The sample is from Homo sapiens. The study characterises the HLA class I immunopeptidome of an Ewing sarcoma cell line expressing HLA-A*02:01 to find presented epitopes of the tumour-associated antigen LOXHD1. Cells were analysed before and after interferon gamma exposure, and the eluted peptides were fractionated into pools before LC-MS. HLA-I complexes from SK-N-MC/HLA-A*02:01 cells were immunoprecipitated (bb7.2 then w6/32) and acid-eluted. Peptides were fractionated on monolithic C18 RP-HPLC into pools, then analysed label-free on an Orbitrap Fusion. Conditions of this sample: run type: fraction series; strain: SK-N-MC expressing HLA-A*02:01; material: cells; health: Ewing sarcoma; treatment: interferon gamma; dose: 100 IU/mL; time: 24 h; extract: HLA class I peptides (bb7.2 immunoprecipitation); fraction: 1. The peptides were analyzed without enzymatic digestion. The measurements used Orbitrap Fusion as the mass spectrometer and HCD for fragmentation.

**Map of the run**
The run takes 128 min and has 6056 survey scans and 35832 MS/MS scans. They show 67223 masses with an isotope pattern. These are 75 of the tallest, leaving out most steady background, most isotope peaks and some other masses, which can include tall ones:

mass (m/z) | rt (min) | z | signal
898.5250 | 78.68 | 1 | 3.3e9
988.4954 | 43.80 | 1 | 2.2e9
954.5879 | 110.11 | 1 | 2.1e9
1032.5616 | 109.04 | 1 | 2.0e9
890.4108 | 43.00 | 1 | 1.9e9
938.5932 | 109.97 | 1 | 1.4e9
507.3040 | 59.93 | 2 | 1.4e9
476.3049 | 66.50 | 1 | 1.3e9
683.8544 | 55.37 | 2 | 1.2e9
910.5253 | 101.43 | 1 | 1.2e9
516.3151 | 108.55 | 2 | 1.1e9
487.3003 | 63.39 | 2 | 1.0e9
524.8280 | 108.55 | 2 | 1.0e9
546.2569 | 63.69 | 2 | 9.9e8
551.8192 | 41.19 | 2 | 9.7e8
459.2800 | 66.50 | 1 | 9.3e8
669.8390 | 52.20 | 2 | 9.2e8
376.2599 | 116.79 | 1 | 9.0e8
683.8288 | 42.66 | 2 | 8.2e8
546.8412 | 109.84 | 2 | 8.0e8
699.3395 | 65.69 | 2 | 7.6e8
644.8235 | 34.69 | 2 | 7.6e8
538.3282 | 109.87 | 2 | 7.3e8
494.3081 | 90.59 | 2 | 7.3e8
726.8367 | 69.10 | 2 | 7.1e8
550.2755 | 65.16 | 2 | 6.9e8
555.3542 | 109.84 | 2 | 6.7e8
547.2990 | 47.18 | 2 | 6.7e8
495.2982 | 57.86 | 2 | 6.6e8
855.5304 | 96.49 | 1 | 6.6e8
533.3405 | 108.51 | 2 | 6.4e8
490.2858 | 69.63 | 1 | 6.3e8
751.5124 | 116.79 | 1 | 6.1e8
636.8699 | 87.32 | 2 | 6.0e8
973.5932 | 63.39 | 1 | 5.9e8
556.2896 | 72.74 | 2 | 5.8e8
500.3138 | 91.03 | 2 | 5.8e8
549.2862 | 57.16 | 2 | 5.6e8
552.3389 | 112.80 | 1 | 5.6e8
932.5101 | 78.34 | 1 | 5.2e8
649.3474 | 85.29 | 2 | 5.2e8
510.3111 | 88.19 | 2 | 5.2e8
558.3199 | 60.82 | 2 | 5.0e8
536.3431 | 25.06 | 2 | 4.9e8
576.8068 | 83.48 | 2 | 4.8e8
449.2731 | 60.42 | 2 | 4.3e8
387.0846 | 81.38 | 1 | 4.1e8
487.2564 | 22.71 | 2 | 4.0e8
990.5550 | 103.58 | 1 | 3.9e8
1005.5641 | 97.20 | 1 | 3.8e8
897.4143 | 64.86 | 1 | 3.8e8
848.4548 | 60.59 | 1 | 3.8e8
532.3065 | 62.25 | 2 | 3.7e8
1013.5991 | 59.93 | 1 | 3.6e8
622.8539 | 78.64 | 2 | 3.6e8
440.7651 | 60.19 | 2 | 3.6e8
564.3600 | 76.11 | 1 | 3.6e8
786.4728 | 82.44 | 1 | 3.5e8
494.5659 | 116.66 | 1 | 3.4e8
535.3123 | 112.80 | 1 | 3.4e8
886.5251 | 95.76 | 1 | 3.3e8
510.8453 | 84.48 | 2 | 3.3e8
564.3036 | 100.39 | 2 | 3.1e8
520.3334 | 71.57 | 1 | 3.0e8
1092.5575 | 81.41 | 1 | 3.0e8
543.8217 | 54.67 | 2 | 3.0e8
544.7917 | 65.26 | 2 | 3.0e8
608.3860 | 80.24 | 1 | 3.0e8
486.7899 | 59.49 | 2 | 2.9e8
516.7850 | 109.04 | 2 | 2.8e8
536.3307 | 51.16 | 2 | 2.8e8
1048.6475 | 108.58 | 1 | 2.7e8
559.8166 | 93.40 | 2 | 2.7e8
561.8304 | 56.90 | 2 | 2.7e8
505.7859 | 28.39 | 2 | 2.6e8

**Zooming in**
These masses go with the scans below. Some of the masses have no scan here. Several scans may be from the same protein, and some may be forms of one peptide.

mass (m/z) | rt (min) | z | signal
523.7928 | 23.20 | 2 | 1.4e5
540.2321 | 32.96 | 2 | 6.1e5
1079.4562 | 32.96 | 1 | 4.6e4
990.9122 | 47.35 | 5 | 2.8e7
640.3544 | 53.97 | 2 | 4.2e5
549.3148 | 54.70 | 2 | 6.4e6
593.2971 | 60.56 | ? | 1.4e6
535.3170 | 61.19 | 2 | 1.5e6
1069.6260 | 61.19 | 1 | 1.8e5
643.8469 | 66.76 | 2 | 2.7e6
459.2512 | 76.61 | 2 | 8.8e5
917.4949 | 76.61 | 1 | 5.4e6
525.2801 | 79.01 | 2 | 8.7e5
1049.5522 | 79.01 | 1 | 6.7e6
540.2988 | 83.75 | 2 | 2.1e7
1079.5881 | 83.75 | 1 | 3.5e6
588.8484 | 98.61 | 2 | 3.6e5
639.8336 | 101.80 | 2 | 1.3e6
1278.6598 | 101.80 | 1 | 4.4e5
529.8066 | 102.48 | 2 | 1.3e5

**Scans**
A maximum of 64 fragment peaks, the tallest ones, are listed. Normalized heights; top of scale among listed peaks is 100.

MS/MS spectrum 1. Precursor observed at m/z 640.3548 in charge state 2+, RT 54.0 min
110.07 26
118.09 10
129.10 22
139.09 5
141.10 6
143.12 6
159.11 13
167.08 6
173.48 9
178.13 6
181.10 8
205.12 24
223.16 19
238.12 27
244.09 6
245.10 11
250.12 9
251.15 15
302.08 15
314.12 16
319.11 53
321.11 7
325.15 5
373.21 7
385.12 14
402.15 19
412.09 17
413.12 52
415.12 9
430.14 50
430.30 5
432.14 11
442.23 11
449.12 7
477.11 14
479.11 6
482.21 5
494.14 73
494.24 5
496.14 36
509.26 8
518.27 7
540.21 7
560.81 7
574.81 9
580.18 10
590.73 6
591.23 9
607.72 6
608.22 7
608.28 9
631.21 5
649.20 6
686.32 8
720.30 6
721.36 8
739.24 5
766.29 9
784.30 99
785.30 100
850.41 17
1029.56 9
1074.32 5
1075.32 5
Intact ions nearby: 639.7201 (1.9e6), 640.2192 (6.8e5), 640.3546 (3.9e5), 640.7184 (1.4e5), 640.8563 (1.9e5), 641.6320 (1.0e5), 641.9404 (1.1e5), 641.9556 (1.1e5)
Proposed sequence: HLNENIEKGLL
ID confidence: good, 90%
Runners-up: none in contention
Ion assignments:
110.07 26 imm(H)
118.09 10 unassigned
129.10 22 unassigned
139.09 5 unassigned
141.10 6 unassigned
143.12 6 unassigned
159.11 13 unassigned
167.08 6 unassigned
173.48 9 unassigned
178.13 6 unassigned
181.10 8 unassigned
205.12 24 unassigned
223.16 19 a2+
238.12 27 unassigned
244.09 6 unassigned
245.10 11 unassigned
250.12 9 unassigned
251.15 15 b2+
302.08 15 unassigned
314.12 16 unassigned
319.11 53 unassigned
321.11 7 unassigned
325.15 5 unassigned
373.21 7 unassigned
385.12 14 unassigned
402.15 19 unassigned
412.09 17 unassigned
413.12 52 unassigned
415.12 9 unassigned
430.14 50 unassigned
430.30 5 y4+
432.14 11 unassigned
442.23 11 unassigned
449.12 7 unassigned
477.11 14 unassigned
479.11 6 unassigned
482.21 5 unassigned
494.14 73 unassigned
494.24 5 b4+
496.14 36 unassigned
509.26 8 b9-H2O++
518.27 7 b9++
540.21 7 unassigned
560.81 7 unassigned
574.81 9 b10++
580.18 10 unassigned
590.73 6 unassigned
591.23 9 unassigned
607.72 6 unassigned
608.22 7 unassigned
608.28 9 b5+
631.21 5 unassigned
649.20 6 unassigned
686.32 8 unassigned
720.30 6 unassigned
721.36 8 b6+
739.24 5 unassigned
766.29 9 unassigned
784.30 99 unassigned
785.30 100 unassigned
850.41 17 b7+
1029.56 9 y9+
1074.32 5 unassigned
1075.32 5 unassigned

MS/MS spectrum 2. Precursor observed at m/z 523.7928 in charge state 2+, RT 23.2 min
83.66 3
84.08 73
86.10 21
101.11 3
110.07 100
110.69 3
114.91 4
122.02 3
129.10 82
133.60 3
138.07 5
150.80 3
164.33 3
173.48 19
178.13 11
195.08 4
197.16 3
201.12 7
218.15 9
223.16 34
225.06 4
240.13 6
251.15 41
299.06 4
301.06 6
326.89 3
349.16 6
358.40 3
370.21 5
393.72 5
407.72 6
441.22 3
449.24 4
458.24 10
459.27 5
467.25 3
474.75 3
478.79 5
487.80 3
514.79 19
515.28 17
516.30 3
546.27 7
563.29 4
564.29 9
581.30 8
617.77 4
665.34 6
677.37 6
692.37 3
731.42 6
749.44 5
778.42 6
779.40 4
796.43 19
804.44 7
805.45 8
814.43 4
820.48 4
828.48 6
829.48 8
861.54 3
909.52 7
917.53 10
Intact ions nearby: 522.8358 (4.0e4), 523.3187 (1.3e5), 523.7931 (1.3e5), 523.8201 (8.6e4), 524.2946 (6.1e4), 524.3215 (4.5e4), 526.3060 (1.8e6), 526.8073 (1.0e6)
Proposed sequence: HLSKPNHTL
ID confidence: good, 95%
Runners-up: none in contention
Ion assignments:
83.66 3 unassigned
84.08 73 imm(K-NH3)
86.10 21 imm(L/I)
101.11 3 imm(K)
110.07 100 imm(H)
110.69 3 unassigned
114.91 4 unassigned
122.02 3 unassigned
129.10 82 unassigned
133.60 3 unassigned
138.07 5 unassigned
150.80 3 unassigned
164.33 3 unassigned
173.48 19 unassigned
178.13 11 unassigned
195.08 4 unassigned
197.16 3 unassigned
201.12 7 int LS
218.15 9 unassigned
223.16 34 a2+
225.06 4 unassigned
240.13 6 unassigned
251.15 41 b2+
299.06 4 unassigned
301.06 6 unassigned
326.89 3 unassigned
349.16 6 int PNH
358.40 3 unassigned
370.21 5 y3+
393.72 5 unassigned
407.72 6 b7++
441.22 3 unassigned
449.24 4 b8-H2O++
458.24 10 b8++
459.27 5 unassigned
467.25 3 unassigned
474.75 3 unassigned
478.79 5 unassigned
487.80 3 unassigned
514.79 19 prec-H2O++
515.28 17 prec-NH3++
516.30 3 unassigned
546.27 7 unassigned
563.29 4 y5-H2O+
564.29 9 unassigned
581.30 8 y5+
617.77 4 unassigned
665.34 6 unassigned
677.37 6 b6+
692.37 3 y6-NH3+
731.42 6 unassigned
749.44 5 unassigned
778.42 6 y7-H2O+
779.40 4 y7-NH3+
796.43 19 y7+
804.44 7 unassigned
805.45 8 unassigned
814.43 4 b7+
820.48 4 unassigned
828.48 6 unassigned
829.48 8 unassigned
861.54 3 unassigned
909.52 7 y8+
917.53 10 unassigned

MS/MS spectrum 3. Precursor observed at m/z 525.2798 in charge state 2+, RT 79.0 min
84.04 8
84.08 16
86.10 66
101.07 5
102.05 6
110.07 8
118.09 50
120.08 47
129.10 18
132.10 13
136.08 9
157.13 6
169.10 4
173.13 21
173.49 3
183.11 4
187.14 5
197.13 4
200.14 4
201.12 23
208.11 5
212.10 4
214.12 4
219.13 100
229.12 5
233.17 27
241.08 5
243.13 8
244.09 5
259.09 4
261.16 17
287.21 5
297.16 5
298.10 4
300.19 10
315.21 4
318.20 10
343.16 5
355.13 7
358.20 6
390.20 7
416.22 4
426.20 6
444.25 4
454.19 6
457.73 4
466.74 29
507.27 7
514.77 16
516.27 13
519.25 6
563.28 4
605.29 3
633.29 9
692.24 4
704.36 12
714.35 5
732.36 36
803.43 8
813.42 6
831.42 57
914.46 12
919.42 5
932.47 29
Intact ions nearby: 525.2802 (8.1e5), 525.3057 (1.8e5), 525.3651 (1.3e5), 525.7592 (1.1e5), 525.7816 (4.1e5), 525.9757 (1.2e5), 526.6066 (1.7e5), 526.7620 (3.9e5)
Proposed sequence: FLEEGGVVTV
ID confidence: firm, 99%
Runners-up: none in contention
Ion assignments:
84.04 8 imm(E-H2O)
84.08 16 unassigned
86.10 66 imm(L/I)
101.07 5 unassigned
102.05 6 imm(E)
110.07 8 unassigned
118.09 50 y1+
120.08 47 imm(F)
129.10 18 unassigned
132.10 13 unassigned
136.08 9 unassigned
157.13 6 unassigned
169.10 4 unassigned
173.13 21 unassigned
173.49 3 unassigned
183.11 4 unassigned
187.14 5 unassigned
197.13 4 unassigned
200.14 4 unassigned
201.12 23 y2-H2O+
208.11 5 unassigned
212.10 4 unassigned
214.12 4 int GGV
219.13 100 y2+
229.12 5 unassigned
233.17 27 a2+
241.08 5 int EE-H2O
243.13 8 int LE
244.09 5 int EGG
259.09 4 int EE
261.16 17 b2+
287.21 5 unassigned
297.16 5 unassigned
298.10 4 unassigned
300.19 10 y3-H2O+
315.21 4 unassigned
318.20 10 y3+
343.16 5 int EGGV
355.13 7 unassigned
358.20 6 unassigned
390.20 7 b3+
416.22 4 unassigned
426.20 6 unassigned
444.25 4 unassigned
454.19 6 unassigned
457.73 4 unassigned
466.74 29 unassigned
507.27 7 unassigned
514.77 16 unassigned
516.27 13 prec-H2O++
519.25 6 b4+
563.28 4 unassigned
605.29 3 a6+
633.29 9 b6+
692.24 4 unassigned
704.36 12 a7+
714.35 5 b7-H2O+
732.36 36 b7+
803.43 8 a8+
813.42 6 b8-H2O+
831.42 57 b8+
914.46 12 b9-H2O+
919.42 5 unassigned
932.47 29 b9+

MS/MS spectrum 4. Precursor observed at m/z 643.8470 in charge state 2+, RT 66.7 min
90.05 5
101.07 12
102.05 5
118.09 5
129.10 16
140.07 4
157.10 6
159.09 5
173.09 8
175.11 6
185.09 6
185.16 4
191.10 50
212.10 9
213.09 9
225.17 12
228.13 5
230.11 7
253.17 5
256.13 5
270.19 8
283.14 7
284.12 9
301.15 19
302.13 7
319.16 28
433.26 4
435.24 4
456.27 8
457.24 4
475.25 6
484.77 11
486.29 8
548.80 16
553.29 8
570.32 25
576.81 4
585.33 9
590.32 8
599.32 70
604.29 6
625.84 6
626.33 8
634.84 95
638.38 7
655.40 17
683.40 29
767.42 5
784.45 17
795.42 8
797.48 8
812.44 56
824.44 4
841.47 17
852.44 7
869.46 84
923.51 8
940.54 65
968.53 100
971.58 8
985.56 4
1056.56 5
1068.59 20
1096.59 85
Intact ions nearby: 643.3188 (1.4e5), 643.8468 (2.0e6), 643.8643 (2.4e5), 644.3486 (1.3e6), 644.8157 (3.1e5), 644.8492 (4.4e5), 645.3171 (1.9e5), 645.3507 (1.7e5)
Proposed sequence: RIWNLEGVQTA
ID confidence: firm, 99%
Runners-up: none in contention
Ion assignments:
90.05 5 y1+
101.07 12 imm(Q)
102.05 5 imm(E)
118.09 5 unassigned
129.10 16 int GV-CO
140.07 4 unassigned
157.10 6 int GV
159.09 5 imm(W)
173.09 8 y2-H2O+
175.11 6 unassigned
185.09 6 unassigned
185.16 4 unassigned
191.10 50 y2+
212.10 9 int QT-H2O
213.09 9 unassigned
225.17 12 unassigned
228.13 5 int NL
230.11 7 int QT
253.17 5 b2-NH3+
256.13 5 unassigned
270.19 8 b2+
283.14 7 unassigned
284.12 9 unassigned
301.15 19 y3-H2O+
302.13 7 y3-NH3+
319.16 28 y3+
433.26 4 unassigned
435.24 4 b7++
456.27 8 b3+
457.24 4 y5-H2O+
475.25 6 y5+
484.77 11 b8++
486.29 8 unassigned
548.80 16 b9++
553.29 8 b4-NH3+
570.32 25 b4+
576.81 4 unassigned
585.33 9 unassigned
590.32 8 b10-H2O++
599.32 70 b10++
604.29 6 y6+
625.84 6 unassigned
626.33 8 unassigned
634.84 95 prec-H2O++
638.38 7 unassigned
655.40 17 a5+
683.40 29 b5+
767.42 5 unassigned
784.45 17 a6+
795.42 8 b6-NH3+
797.48 8 unassigned
812.44 56 b6+
824.44 4 unassigned
841.47 17 a7+
852.44 7 b7-NH3+
869.46 84 b7+
923.51 8 unassigned
940.54 65 a8+
968.53 100 b8+
971.58 8 unassigned
985.56 4 unassigned
1056.56 5 unassigned
1068.59 20 a9+
1096.59 85 b9+

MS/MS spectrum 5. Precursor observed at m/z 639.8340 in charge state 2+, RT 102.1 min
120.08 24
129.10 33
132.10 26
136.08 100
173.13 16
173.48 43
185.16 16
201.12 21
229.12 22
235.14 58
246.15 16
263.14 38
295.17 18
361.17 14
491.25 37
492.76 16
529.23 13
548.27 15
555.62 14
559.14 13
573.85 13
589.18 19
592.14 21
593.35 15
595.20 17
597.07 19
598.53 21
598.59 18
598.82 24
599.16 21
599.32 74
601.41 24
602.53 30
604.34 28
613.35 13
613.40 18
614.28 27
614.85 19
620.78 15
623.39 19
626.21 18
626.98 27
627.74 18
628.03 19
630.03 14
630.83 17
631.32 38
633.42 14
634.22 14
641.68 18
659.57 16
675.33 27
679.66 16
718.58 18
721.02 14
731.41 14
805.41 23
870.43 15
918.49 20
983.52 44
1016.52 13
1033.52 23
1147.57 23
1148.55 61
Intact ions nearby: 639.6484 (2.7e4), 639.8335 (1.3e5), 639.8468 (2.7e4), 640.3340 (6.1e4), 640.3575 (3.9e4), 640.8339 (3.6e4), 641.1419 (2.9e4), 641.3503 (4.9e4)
Proposed sequence: YVLDINSIDNL
ID confidence: firm, 99%
Runners-up: none in contention
Ion assignments:
120.08 24 unassigned
129.10 33 unassigned
132.10 26 y1+
136.08 100 imm(Y)
173.13 16 unassigned
173.48 43 unassigned
185.16 16 unassigned
201.12 21 unassigned
229.12 22 y2-NH3+
235.14 58 a2+
246.15 16 y2+
263.14 38 b2+
295.17 18 unassigned
361.17 14 y3+
491.25 37 b4+
492.76 16 unassigned
529.23 13 unassigned
548.27 15 unassigned
555.62 14 unassigned
559.14 13 unassigned
573.85 13 unassigned
589.18 19 unassigned
592.14 21 unassigned
593.35 15 unassigned
595.20 17 unassigned
597.07 19 unassigned
598.53 21 unassigned
598.59 18 unassigned
598.82 24 unassigned
599.16 21 unassigned
599.32 74 unassigned
601.41 24 unassigned
602.53 30 unassigned
604.34 28 b5+
613.35 13 unassigned
613.40 18 unassigned
614.28 27 unassigned
614.85 19 unassigned
620.78 15 unassigned
623.39 19 unassigned
626.21 18 unassigned
626.98 27 unassigned
627.74 18 unassigned
628.03 19 unassigned
630.03 14 unassigned
630.83 17 prec-H2O++
631.32 38 prec-NH3++
633.42 14 unassigned
634.22 14 unassigned
641.68 18 unassigned
659.57 16 unassigned
675.33 27 y6+
679.66 16 unassigned
718.58 18 unassigned
721.02 14 unassigned
731.41 14 unassigned
805.41 23 b7+
870.43 15 unassigned
918.49 20 b8+
983.52 44 unassigned
1016.52 13 y9+
1033.52 23 b9+
1147.57 23 b10+
1148.55 61 unassigned

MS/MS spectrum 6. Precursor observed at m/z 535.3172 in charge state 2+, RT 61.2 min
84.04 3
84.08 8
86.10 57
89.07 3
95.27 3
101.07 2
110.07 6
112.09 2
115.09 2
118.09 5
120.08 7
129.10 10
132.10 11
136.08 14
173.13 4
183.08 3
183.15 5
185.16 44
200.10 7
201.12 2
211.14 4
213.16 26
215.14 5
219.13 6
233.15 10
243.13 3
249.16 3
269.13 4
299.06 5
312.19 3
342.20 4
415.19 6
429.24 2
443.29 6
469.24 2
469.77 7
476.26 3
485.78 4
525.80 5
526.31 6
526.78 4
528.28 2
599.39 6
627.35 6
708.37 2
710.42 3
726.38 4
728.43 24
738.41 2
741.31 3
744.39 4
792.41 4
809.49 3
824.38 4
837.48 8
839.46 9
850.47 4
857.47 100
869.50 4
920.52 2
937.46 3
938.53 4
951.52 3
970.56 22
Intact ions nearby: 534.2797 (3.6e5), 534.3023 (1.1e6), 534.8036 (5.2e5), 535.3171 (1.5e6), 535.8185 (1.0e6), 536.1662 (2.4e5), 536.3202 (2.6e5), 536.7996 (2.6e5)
Proposed sequence: VLEERPLTL
ID confidence: firm, 99%
Runners-up: none in contention
Ion assignments:
84.04 3 imm(E-H2O)
84.08 8 unassigned
86.10 57 imm(L/I)
89.07 3 unassigned
95.27 3 unassigned
101.07 2 unassigned
110.07 6 unassigned
112.09 2 imm(R-NH3)
115.09 2 unassigned
118.09 5 unassigned
120.08 7 unassigned
129.10 10 unassigned
132.10 11 y1+
136.08 14 unassigned
173.13 4 unassigned
183.08 3 unassigned
183.15 5 int PL-CO
185.16 44 a2+
200.10 7 unassigned
201.12 2 unassigned
211.14 4 int PL
213.16 26 b2+
215.14 5 y2-H2O+
219.13 6 unassigned
233.15 10 y2+
243.13 3 int LE
249.16 3 unassigned
269.13 4 unassigned
299.06 5 unassigned
312.19 3 int PLT
342.20 4 b3+
415.19 6 int EER
429.24 2 y7++
443.29 6 y4+
469.24 2 unassigned
469.77 7 b8++
476.26 3 unassigned
485.78 4 y8++
525.80 5 unassigned
526.31 6 prec-H2O++
526.78 4 unassigned
528.28 2 int LEER
599.39 6 y5+
627.35 6 b5+
708.37 2 unassigned
710.42 3 y6-H2O+
726.38 4 unassigned
728.43 24 y6+
738.41 2 unassigned
741.31 3 unassigned
744.39 4 unassigned
792.41 4 unassigned
809.49 3 a7+
824.38 4 unassigned
837.48 8 b7+
839.46 9 y7-H2O+
850.47 4 unassigned
857.47 100 y7+
869.50 4 unassigned
920.52 2 b8-H2O+
937.46 3 unassigned
938.53 4 b8+
951.52 3 unassigned
970.56 22 y8+

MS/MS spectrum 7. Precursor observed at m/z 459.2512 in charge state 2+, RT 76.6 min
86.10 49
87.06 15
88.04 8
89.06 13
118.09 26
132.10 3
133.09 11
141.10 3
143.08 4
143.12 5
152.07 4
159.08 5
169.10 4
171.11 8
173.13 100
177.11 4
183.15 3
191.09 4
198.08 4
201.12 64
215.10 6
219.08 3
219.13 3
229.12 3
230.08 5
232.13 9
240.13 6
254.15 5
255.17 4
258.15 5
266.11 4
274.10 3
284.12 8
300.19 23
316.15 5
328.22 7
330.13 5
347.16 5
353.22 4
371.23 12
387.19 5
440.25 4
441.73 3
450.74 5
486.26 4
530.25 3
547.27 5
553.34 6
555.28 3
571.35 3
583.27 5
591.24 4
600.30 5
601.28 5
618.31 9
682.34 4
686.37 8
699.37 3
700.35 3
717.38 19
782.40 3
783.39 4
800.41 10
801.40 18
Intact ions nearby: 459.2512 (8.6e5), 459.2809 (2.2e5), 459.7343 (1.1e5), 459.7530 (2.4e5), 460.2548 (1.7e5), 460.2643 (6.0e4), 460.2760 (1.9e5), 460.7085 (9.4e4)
Proposed sequence: SLVASLDNV
ID confidence: firm, 99%
Runners-up: none in contention
Ion assignments:
86.10 49 imm(L/I)
87.06 15 imm(N)
88.04 8 imm(D)
89.06 13 unassigned
118.09 26 y1+
132.10 3 unassigned
133.09 11 unassigned
141.10 3 unassigned
143.08 4 unassigned
143.12 5 int VA-CO
152.07 4 unassigned
159.08 5 int AS
169.10 4 unassigned
171.11 8 int VA
173.13 100 a2+
177.11 4 unassigned
183.15 3 unassigned
191.09 4 unassigned
198.08 4 unassigned
201.12 64 b2+
215.10 6 y2-NH3+
219.08 3 unassigned
219.13 3 unassigned
229.12 3 int LD
230.08 5 int DN
232.13 9 y2+
240.13 6 int VAS-H2O
254.15 5 unassigned
255.17 4 unassigned
258.15 5 int VAS
266.11 4 unassigned
274.10 3 unassigned
284.12 8 unassigned
300.19 23 b3+
316.15 5 int SLD
328.22 7 unassigned
330.13 5 y3-NH3+
347.16 5 y3+
353.22 4 b4-H2O+
371.23 12 b4+
387.19 5 int ASLD
440.25 4 b5-H2O+
441.73 3 unassigned
450.74 5 prec-NH3++
486.26 4 unassigned
530.25 3 y5-NH3+
547.27 5 y5+
553.34 6 b6-H2O+
555.28 3 unassigned
571.35 3 b6+
583.27 5 unassigned
591.24 4 unassigned
600.30 5 y6-H2O+
601.28 5 y6-NH3+
618.31 9 y6+
682.34 4 unassigned
686.37 8 b7+
699.37 3 y7-H2O+
700.35 3 y7-NH3+
717.38 19 y7+
782.40 3 b8-H2O+
783.39 4 b8-NH3+
800.41 10 b8+
801.40 18 unassigned

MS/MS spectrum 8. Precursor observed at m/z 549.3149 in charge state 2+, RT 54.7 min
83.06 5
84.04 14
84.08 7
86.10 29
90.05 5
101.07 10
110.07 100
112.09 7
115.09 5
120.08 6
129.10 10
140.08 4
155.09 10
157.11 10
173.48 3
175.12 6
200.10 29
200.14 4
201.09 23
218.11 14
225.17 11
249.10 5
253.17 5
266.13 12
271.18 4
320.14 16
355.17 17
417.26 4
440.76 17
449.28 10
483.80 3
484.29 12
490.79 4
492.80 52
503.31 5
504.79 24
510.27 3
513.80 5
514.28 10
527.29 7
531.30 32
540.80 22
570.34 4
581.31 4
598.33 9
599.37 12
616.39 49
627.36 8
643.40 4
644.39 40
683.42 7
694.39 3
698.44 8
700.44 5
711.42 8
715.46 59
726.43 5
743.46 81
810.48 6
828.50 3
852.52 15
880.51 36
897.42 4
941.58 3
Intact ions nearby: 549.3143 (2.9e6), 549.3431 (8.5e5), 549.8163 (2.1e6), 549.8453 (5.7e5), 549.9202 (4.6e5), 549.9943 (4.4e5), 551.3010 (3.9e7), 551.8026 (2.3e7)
Proposed sequence: RLFNLVHQA
ID confidence: firm, 99%
Runners-up: none in contention
Ion assignments:
83.06 5 unassigned
84.04 14 imm(Q-NH3)
84.08 7 unassigned
86.10 29 imm(L/I)
90.05 5 y1+
101.07 10 imm(Q)
110.07 100 imm(H)
112.09 7 imm(R-NH3)
115.09 5 unassigned
120.08 6 imm(F)
129.10 10 unassigned
140.08 4 unassigned
155.09 10 unassigned
157.11 10 unassigned
173.48 3 unassigned
175.12 6 unassigned
200.10 29 y2-H2O+
200.14 4 unassigned
201.09 23 y2-NH3+
218.11 14 y2+
225.17 11 unassigned
249.10 5 unassigned
253.17 5 b2-NH3+
266.13 12 int HQ
271.18 4 unassigned
320.14 16 unassigned
355.17 17 y3+
417.26 4 b3+
440.76 17 b7++
449.28 10 unassigned
483.80 3 unassigned
484.29 12 unassigned
490.79 4 unassigned
492.80 52 unassigned
503.31 5 a4+
504.79 24 b8++
510.27 3 unassigned
513.80 5 unassigned
514.28 10 b4-NH3+
527.29 7 unassigned
531.30 32 b4+
540.80 22 prec-NH3++
570.34 4 unassigned
581.31 4 unassigned
598.33 9 unassigned
599.37 12 unassigned
616.39 49 a5+
627.36 8 b5-NH3+
643.40 4 unassigned
644.39 40 b5+
683.42 7 unassigned
694.39 3 unassigned
698.44 8 unassigned
700.44 5 unassigned
711.42 8 unassigned
715.46 59 a6+
726.43 5 b6-NH3+
743.46 81 b6+
810.48 6 unassigned
828.50 3 unassigned
852.52 15 a7+
880.51 36 b7+
897.42 4 unassigned
941.58 3 unassigned

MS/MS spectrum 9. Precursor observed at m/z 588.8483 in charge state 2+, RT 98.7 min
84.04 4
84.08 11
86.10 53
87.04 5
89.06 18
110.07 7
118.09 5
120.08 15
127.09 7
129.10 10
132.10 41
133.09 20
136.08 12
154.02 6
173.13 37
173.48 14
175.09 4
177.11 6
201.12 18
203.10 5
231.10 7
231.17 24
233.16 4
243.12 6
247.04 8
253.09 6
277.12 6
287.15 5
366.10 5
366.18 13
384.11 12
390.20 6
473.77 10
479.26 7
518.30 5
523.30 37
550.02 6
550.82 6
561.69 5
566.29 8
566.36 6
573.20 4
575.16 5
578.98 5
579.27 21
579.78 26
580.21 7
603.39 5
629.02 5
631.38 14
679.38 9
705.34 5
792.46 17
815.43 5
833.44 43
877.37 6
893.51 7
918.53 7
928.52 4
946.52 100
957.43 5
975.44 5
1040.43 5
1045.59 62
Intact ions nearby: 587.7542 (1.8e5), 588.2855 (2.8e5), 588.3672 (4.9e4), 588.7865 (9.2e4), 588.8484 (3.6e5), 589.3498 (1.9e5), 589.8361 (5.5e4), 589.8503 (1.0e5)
Proposed sequence: KLFEISDIVI
ID confidence: good, 90%
Runners-up: none in contention
Ion assignments:
84.04 4 imm(E-H2O)
84.08 11 imm(K-NH3)
86.10 53 imm(L/I)
87.04 5 unassigned
89.06 18 unassigned
110.07 7 unassigned
118.09 5 unassigned
120.08 15 imm(F)
127.09 7 unassigned
129.10 10 unassigned
132.10 41 y1+
133.09 20 unassigned
136.08 12 unassigned
154.02 6 unassigned
173.13 37 int IS-CO
173.48 14 unassigned
175.09 4 unassigned
177.11 6 unassigned
201.12 18 int IS
203.10 5 unassigned
231.10 7 unassigned
231.17 24 y2+
233.16 4 unassigned
243.12 6 unassigned
247.04 8 unassigned
253.09 6 unassigned
277.12 6 int FE
287.15 5 unassigned
366.10 5 unassigned
366.18 13 unassigned
384.11 12 unassigned
390.20 6 int LFE
473.77 10 b8++
479.26 7 unassigned
518.30 5 b4+
523.30 37 b9++
550.02 6 unassigned
550.82 6 unassigned
561.69 5 unassigned
566.29 8 unassigned
566.36 6 unassigned
573.20 4 unassigned
575.16 5 unassigned
578.98 5 unassigned
579.27 21 unassigned
579.78 26 unassigned
580.21 7 unassigned
603.39 5 a5+
629.02 5 unassigned
631.38 14 b5+
679.38 9 unassigned
705.34 5 unassigned
792.46 17 unassigned
815.43 5 b7-H2O+
833.44 43 b7+
877.37 6 unassigned
893.51 7 unassigned
918.53 7 a8+
928.52 4 b8-H2O+
946.52 100 b8+
957.43 5 unassigned
975.44 5 unassigned
1040.43 5 unassigned
1045.59 62 b9+

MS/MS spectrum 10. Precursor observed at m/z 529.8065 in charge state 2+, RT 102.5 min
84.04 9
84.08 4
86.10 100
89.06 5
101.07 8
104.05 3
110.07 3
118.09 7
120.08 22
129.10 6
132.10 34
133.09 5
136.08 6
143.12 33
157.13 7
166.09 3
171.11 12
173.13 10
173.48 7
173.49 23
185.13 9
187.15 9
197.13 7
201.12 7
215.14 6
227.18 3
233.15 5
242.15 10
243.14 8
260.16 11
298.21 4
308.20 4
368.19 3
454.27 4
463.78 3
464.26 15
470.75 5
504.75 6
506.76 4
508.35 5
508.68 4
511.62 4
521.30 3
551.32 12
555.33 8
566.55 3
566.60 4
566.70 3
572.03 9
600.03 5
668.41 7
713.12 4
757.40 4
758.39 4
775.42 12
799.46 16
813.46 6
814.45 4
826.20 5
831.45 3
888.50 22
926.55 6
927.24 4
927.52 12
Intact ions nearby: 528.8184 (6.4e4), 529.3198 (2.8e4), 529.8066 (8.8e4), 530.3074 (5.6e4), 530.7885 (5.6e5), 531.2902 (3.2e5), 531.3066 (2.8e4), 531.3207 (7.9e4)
Proposed sequence: GLLDRIMQL
ID confidence: firm, 99%
Runners-up: none in contention
Ion assignments:
84.04 9 imm(Q-NH3)
84.08 4 unassigned
86.10 100 imm(L/I)
89.06 5 unassigned
101.07 8 imm(Q)
104.05 3 imm(M)
110.07 3 unassigned
118.09 7 unassigned
120.08 22 unassigned
129.10 6 unassigned
132.10 34 y1+
133.09 5 unassigned
136.08 6 unassigned
143.12 33 a2+
157.13 7 unassigned
166.09 3 unassigned
171.11 12 b2+
173.13 10 unassigned
173.48 7 unassigned
173.49 23 unassigned
185.13 9 unassigned
187.15 9 unassigned
197.13 7 unassigned
201.12 7 unassigned
215.14 6 unassigned
227.18 3 int LL
233.15 5 unassigned
242.15 10 y2-H2O+
243.14 8 y2-NH3+
260.16 11 y2+
298.21 4 unassigned
308.20 4 unassigned
368.19 3 unassigned
454.27 4 unassigned
463.78 3 unassigned
464.26 15 b8++
470.75 5 unassigned
504.75 6 unassigned
506.76 4 unassigned
508.35 5 unassigned
508.68 4 unassigned
511.62 4 unassigned
521.30 3 unassigned
551.32 12 unassigned
555.33 8 b5+
566.55 3 unassigned
566.60 4 unassigned
566.70 3 unassigned
572.03 9 unassigned
600.03 5 unassigned
668.41 7 b6+
713.12 4 unassigned
757.40 4 y6-H2O+
758.39 4 y6-NH3+
775.42 12 y6+
799.46 16 b7+
813.46 6 unassigned
814.45 4 unassigned
826.20 5 unassigned
831.45 3 unassigned
888.50 22 y7+
926.55 6 unassigned
927.24 4 unassigned
927.52 12 b8+

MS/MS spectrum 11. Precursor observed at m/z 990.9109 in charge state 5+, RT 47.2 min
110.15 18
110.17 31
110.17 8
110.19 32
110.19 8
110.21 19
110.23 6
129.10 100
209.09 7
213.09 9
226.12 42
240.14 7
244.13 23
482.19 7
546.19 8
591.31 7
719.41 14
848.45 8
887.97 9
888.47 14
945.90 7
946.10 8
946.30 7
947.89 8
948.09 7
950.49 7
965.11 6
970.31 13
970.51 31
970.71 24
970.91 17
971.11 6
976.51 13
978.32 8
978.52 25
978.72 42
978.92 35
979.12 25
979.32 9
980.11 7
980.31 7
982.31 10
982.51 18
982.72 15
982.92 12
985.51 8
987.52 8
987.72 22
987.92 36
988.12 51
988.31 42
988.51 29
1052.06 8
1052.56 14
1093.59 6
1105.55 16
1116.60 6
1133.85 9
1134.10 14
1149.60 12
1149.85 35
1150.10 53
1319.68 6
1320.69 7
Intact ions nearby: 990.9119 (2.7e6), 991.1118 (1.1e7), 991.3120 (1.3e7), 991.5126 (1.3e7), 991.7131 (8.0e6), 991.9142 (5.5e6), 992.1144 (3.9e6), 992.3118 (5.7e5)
Proposed sequence: not identified

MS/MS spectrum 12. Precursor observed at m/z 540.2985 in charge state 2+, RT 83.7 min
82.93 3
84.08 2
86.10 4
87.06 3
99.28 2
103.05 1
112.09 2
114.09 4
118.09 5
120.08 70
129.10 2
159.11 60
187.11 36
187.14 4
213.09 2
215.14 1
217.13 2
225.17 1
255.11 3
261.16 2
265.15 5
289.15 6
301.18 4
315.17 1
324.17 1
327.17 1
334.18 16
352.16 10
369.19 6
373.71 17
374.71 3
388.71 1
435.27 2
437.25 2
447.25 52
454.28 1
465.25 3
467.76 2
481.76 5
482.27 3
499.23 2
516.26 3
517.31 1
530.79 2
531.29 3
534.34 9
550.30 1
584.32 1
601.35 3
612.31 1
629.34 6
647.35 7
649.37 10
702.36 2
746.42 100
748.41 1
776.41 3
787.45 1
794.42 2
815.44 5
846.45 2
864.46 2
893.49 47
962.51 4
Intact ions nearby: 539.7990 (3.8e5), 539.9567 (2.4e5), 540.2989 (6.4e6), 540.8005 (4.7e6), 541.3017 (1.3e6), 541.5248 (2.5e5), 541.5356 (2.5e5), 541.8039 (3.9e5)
Proposed sequence: SVFPDRIFV
ID confidence: firm, 99%
Runners-up: none in contention
Ion assignments:
82.93 3 unassigned
84.08 2 unassigned
86.10 4 imm(L/I)
87.06 3 unassigned
99.28 2 unassigned
103.05 1 unassigned
112.09 2 imm(R-NH3)
114.09 4 unassigned
118.09 5 y1+
120.08 70 imm(F)
129.10 2 unassigned
159.11 60 a2+
187.11 36 b2+
187.14 4 unassigned
213.09 2 int PD
215.14 1 unassigned
217.13 2 unassigned
225.17 1 unassigned
255.11 3 unassigned
261.16 2 int IF
265.15 5 y2+
289.15 6 unassigned
301.18 4 unassigned
315.17 1 unassigned
324.17 1 unassigned
327.17 1 unassigned
334.18 16 b3+
352.16 10 unassigned
369.19 6 int PDR
373.71 17 y6++
374.71 3 unassigned
388.71 1 unassigned
435.27 2 unassigned
437.25 2 unassigned
447.25 52 y7++
454.28 1 unassigned
465.25 3 unassigned
467.76 2 unassigned
481.76 5 b8++
482.27 3 unassigned
499.23 2 unassigned
516.26 3 int FPDR
517.31 1 y4-NH3+
530.79 2 unassigned
531.29 3 prec-H2O++
534.34 9 y4+
550.30 1 unassigned
584.32 1 unassigned
601.35 3 unassigned
612.31 1 unassigned
629.34 6 int PDRIF
647.35 7 unassigned
649.37 10 y5+
702.36 2 b6+
746.42 100 y6+
748.41 1 unassigned
776.41 3 unassigned
787.45 1 a7+
794.42 2 unassigned
815.44 5 b7+
846.45 2 unassigned
864.46 2 unassigned
893.49 47 y7+
962.51 4 b8+

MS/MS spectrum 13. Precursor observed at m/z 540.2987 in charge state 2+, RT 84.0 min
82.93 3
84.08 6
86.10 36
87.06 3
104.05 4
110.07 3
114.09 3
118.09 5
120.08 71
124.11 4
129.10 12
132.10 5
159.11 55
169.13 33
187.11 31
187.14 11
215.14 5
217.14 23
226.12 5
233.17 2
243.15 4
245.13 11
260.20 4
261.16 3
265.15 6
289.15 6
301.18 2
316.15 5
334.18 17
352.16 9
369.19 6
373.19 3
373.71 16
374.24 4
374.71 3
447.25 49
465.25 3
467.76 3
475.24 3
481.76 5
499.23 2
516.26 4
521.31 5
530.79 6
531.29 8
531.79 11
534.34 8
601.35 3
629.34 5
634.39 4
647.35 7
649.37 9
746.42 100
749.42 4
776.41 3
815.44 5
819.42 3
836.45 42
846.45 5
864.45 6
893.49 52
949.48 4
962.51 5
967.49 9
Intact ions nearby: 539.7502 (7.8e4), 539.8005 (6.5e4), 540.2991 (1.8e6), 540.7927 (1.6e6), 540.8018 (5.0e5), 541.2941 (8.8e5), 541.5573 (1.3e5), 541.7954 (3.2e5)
Same precursor as scan 12 and at about the same time. Shared peaks include that scan's y1+, y2+, y4+, y5+, y6+, y6++, y7+ and y7++.
Proposed sequence: SVFPDRIFV
ID confidence: firm, 99%
Runners-up: none in contention
Ion assignments:
82.93 3 unassigned
84.08 6 unassigned
86.10 36 imm(L/I)
87.06 3 unassigned
104.05 4 unassigned
110.07 3 unassigned
114.09 3 unassigned
118.09 5 y1+
120.08 71 imm(F)
124.11 4 unassigned
129.10 12 unassigned
132.10 5 unassigned
159.11 55 a2+
169.13 33 unassigned
187.11 31 b2+
187.14 11 unassigned
215.14 5 unassigned
217.14 23 unassigned
226.12 5 unassigned
233.17 2 int IF-CO
243.15 4 unassigned
245.13 11 unassigned
260.20 4 unassigned
261.16 3 int IF
265.15 6 y2+
289.15 6 unassigned
301.18 2 unassigned
316.15 5 unassigned
334.18 17 b3+
352.16 9 unassigned
369.19 6 int PDR
373.19 3 unassigned
373.71 16 y6++
374.24 4 unassigned
374.71 3 unassigned
447.25 49 y7++
465.25 3 unassigned
467.76 3 unassigned
475.24 3 unassigned
481.76 5 b8++
499.23 2 unassigned
516.26 4 int FPDR
521.31 5 unassigned
530.79 6 unassigned
531.29 8 prec-H2O++
531.79 11 prec-NH3++
534.34 8 y4+
601.35 3 unassigned
629.34 5 int PDRIF
634.39 4 unassigned
647.35 7 unassigned
649.37 9 y5+
746.42 100 y6+
749.42 4 unassigned
776.41 3 unassigned
815.44 5 b7+
819.42 3 unassigned
836.45 42 unassigned
846.45 5 unassigned
864.45 6 unassigned
893.49 52 y7+
949.48 4 unassigned
962.51 5 b8+
967.49 9 unassigned
Looks chimeric with: LMSDLFNKL, charge 2, m/z 540.79; its peaks: y1+ 132.10, b2+ 245.13, y2+ 260.20, y3+ 374.24, y4+ 521.31, y5+ 634.39, y6+ 749.42, y7+ 836.45, b8+ 949.48, y8+ 967.49

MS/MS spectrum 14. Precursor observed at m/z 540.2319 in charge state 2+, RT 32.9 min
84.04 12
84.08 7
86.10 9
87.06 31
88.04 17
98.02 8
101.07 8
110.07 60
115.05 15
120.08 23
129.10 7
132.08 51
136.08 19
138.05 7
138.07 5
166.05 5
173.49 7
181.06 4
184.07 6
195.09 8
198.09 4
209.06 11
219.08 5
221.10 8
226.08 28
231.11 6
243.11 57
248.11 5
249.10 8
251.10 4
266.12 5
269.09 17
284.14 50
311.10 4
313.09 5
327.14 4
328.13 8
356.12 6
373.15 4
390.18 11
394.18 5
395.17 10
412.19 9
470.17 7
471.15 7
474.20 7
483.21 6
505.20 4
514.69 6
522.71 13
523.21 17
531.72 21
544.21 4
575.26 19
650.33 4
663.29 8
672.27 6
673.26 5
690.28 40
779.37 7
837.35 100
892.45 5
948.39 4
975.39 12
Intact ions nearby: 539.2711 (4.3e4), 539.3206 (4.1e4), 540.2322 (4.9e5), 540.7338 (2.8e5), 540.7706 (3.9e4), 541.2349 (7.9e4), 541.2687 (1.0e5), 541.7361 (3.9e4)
Proposed sequence: NQFDYQHGA
ID confidence: firm, 99%
Runners-up: none in contention
Ion assignments:
84.04 12 imm(Q-NH3)
84.08 7 unassigned
86.10 9 unassigned
87.06 31 a1+
88.04 17 imm(D)
98.02 8 unassigned
101.07 8 imm(Q)
110.07 60 imm(H)
115.05 15 unassigned
120.08 23 imm(F)
129.10 7 unassigned
132.08 51 unassigned
136.08 19 imm(Y)
138.05 7 unassigned
138.07 5 unassigned
166.05 5 unassigned
173.49 7 unassigned
181.06 4 unassigned
184.07 6 unassigned
195.09 8 int HG
198.09 4 y4-NH3++
209.06 11 unassigned
219.08 5 unassigned
221.10 8 unassigned
226.08 28 b2-NH3+
231.11 6 unassigned
243.11 57 b2+
248.11 5 unassigned
249.10 8 unassigned
251.10 4 unassigned
266.12 5 y3-H2O+
269.09 17 unassigned
284.14 50 y3+
311.10 4 unassigned
313.09 5 unassigned
327.14 4 unassigned
328.13 8 unassigned
356.12 6 unassigned
373.15 4 b3-NH3+
390.18 11 b3+
394.18 5 y4-H2O+
395.17 10 y4-NH3+
412.19 9 y4+
470.17 7 unassigned
471.15 7 unassigned
474.20 7 y8-H2O++
483.21 6 y8++
505.20 4 b4+
514.69 6 unassigned
522.71 13 unassigned
523.21 17 unassigned
531.72 21 prec-NH3++
544.21 4 int DYQH
575.26 19 y5+
650.33 4 unassigned
663.29 8 unassigned
672.27 6 y6-H2O+
673.26 5 y6-NH3+
690.28 40 y6+
779.37 7 unassigned
837.35 100 y7+
892.45 5 unassigned
948.39 4 y8-NH3+
975.39 12 unassigned

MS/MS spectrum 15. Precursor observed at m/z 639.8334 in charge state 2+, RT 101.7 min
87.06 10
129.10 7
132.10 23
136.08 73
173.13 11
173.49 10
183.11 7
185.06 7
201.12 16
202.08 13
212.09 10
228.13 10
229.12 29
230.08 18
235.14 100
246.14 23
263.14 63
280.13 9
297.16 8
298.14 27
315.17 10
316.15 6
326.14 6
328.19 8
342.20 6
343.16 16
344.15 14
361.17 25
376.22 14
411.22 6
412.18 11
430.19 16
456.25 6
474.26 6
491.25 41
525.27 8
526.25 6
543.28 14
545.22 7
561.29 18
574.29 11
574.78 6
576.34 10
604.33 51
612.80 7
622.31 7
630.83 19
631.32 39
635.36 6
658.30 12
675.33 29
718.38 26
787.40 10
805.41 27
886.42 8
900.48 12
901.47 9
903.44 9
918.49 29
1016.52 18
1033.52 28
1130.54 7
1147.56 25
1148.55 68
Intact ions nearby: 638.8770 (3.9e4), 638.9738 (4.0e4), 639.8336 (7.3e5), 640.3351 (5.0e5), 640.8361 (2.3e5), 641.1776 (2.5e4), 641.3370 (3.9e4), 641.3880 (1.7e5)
Same precursor as scan 5 and at about the same time. Shared peaks include that scan's b8+, b9+, b10+, y1+, y2+, y3+, y6+ and y9+.
Proposed sequence: YVLDINSIDNL
ID confidence: firm, 99%
Runners-up: none in contention
Ion assignments:
87.06 10 imm(N)
129.10 7 unassigned
132.10 23 y1+
136.08 73 imm(Y)
173.13 11 int SI-CO
173.49 10 unassigned
183.11 7 int SI-H2O
185.06 7 unassigned
201.12 16 int SI
202.08 13 int NS
212.09 10 unassigned
228.13 10 y2-H2O+
229.12 29 y2-NH3+
230.08 18 int DN
235.14 100 a2+
246.14 23 y2+
263.14 63 b2+
280.13 9 unassigned
297.16 8 int INS-H2O
298.14 27 int SID-H2O
315.17 10 int INS
316.15 6 int SID
326.14 6 unassigned
328.19 8 int VLD
342.20 6 int LDI
343.16 16 y3-H2O+
344.15 14 y3-NH3+
361.17 25 y3+
376.22 14 b3+
411.22 6 unassigned
412.18 11 unassigned
430.19 16 int DINS
456.25 6 y4-H2O+
474.26 6 y4+
491.25 41 b4+
525.27 8 unassigned
526.25 6 unassigned
543.28 14 y5-H2O+
545.22 7 unassigned
561.29 18 y5+
574.29 11 unassigned
574.78 6 unassigned
576.34 10 a5+
604.33 51 b5+
612.80 7 unassigned
622.31 7 unassigned
630.83 19 prec-H2O++
631.32 39 prec-NH3++
635.36 6 unassigned
658.30 12 y6-NH3+
675.33 29 y6+
718.38 26 b6+
787.40 10 b7-H2O+
805.41 27 b7+
886.42 8 y8-NH3+
900.48 12 b8-H2O+
901.47 9 b8-NH3+
903.44 9 y8+
918.49 29 b8+
1016.52 18 y9+
1033.52 28 b9+
1130.54 7 b10-NH3+
1147.56 25 b10+
1148.55 68 unassigned

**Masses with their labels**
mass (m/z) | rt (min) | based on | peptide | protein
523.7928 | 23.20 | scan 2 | HLSKPNHTL | GBP4
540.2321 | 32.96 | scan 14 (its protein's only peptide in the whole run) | NQFDYQHGA | PNISR (rests on one peptide)
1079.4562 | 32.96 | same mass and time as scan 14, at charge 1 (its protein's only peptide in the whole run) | NQFDYQHGA | PNISR (rests on one peptide)
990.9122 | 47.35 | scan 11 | unassigned | -
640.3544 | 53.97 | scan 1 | HLNENIEKGLL | IDI1 (or a close relative)
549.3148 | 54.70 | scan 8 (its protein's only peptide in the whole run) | RLFNLVHQA | DNAJC11 (rests on one peptide)
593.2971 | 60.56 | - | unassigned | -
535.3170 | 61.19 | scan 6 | VLEERPLTL | ATAD5
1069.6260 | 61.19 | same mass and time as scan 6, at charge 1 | VLEERPLTL | ATAD5
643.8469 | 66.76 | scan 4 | RIWNLEGVQTA | NUP37
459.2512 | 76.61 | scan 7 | SLVASLDNV | RAD1
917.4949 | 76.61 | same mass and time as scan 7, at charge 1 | SLVASLDNV | RAD1
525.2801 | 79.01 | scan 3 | FLEEGGVVTV | RAD1
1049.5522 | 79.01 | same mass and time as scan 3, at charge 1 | FLEEGGVVTV | RAD1
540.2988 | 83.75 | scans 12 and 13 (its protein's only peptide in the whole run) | SVFPDRIFV | GAREM2 (rests on one peptide)
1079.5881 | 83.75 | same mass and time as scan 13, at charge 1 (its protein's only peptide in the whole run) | SVFPDRIFV | GAREM2 (rests on one peptide)
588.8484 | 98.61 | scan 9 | KLFEISDIVI | FARSB
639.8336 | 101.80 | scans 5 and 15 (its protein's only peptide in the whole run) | YVLDINSIDNL | IFI44L (rests on one peptide)
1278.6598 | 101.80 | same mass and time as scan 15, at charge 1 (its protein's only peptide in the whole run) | YVLDINSIDNL | IFI44L (rests on one peptide)
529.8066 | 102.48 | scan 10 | GLLDRIMQL | FARSB

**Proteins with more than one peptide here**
- Scans 3 and 7: 2 peptides of Cell cycle checkpoint protein RAD1 (RAD1, O60671). These scans cover residues 16-24 and 122-131 of its 282 residues.
- Scans 9 and 10: 2 peptides of Phenylalanine--tRNA ligase beta subunit (FARSB, Q9NSD9). These scans cover residues 473-482 and 513-521 of its 589 residues.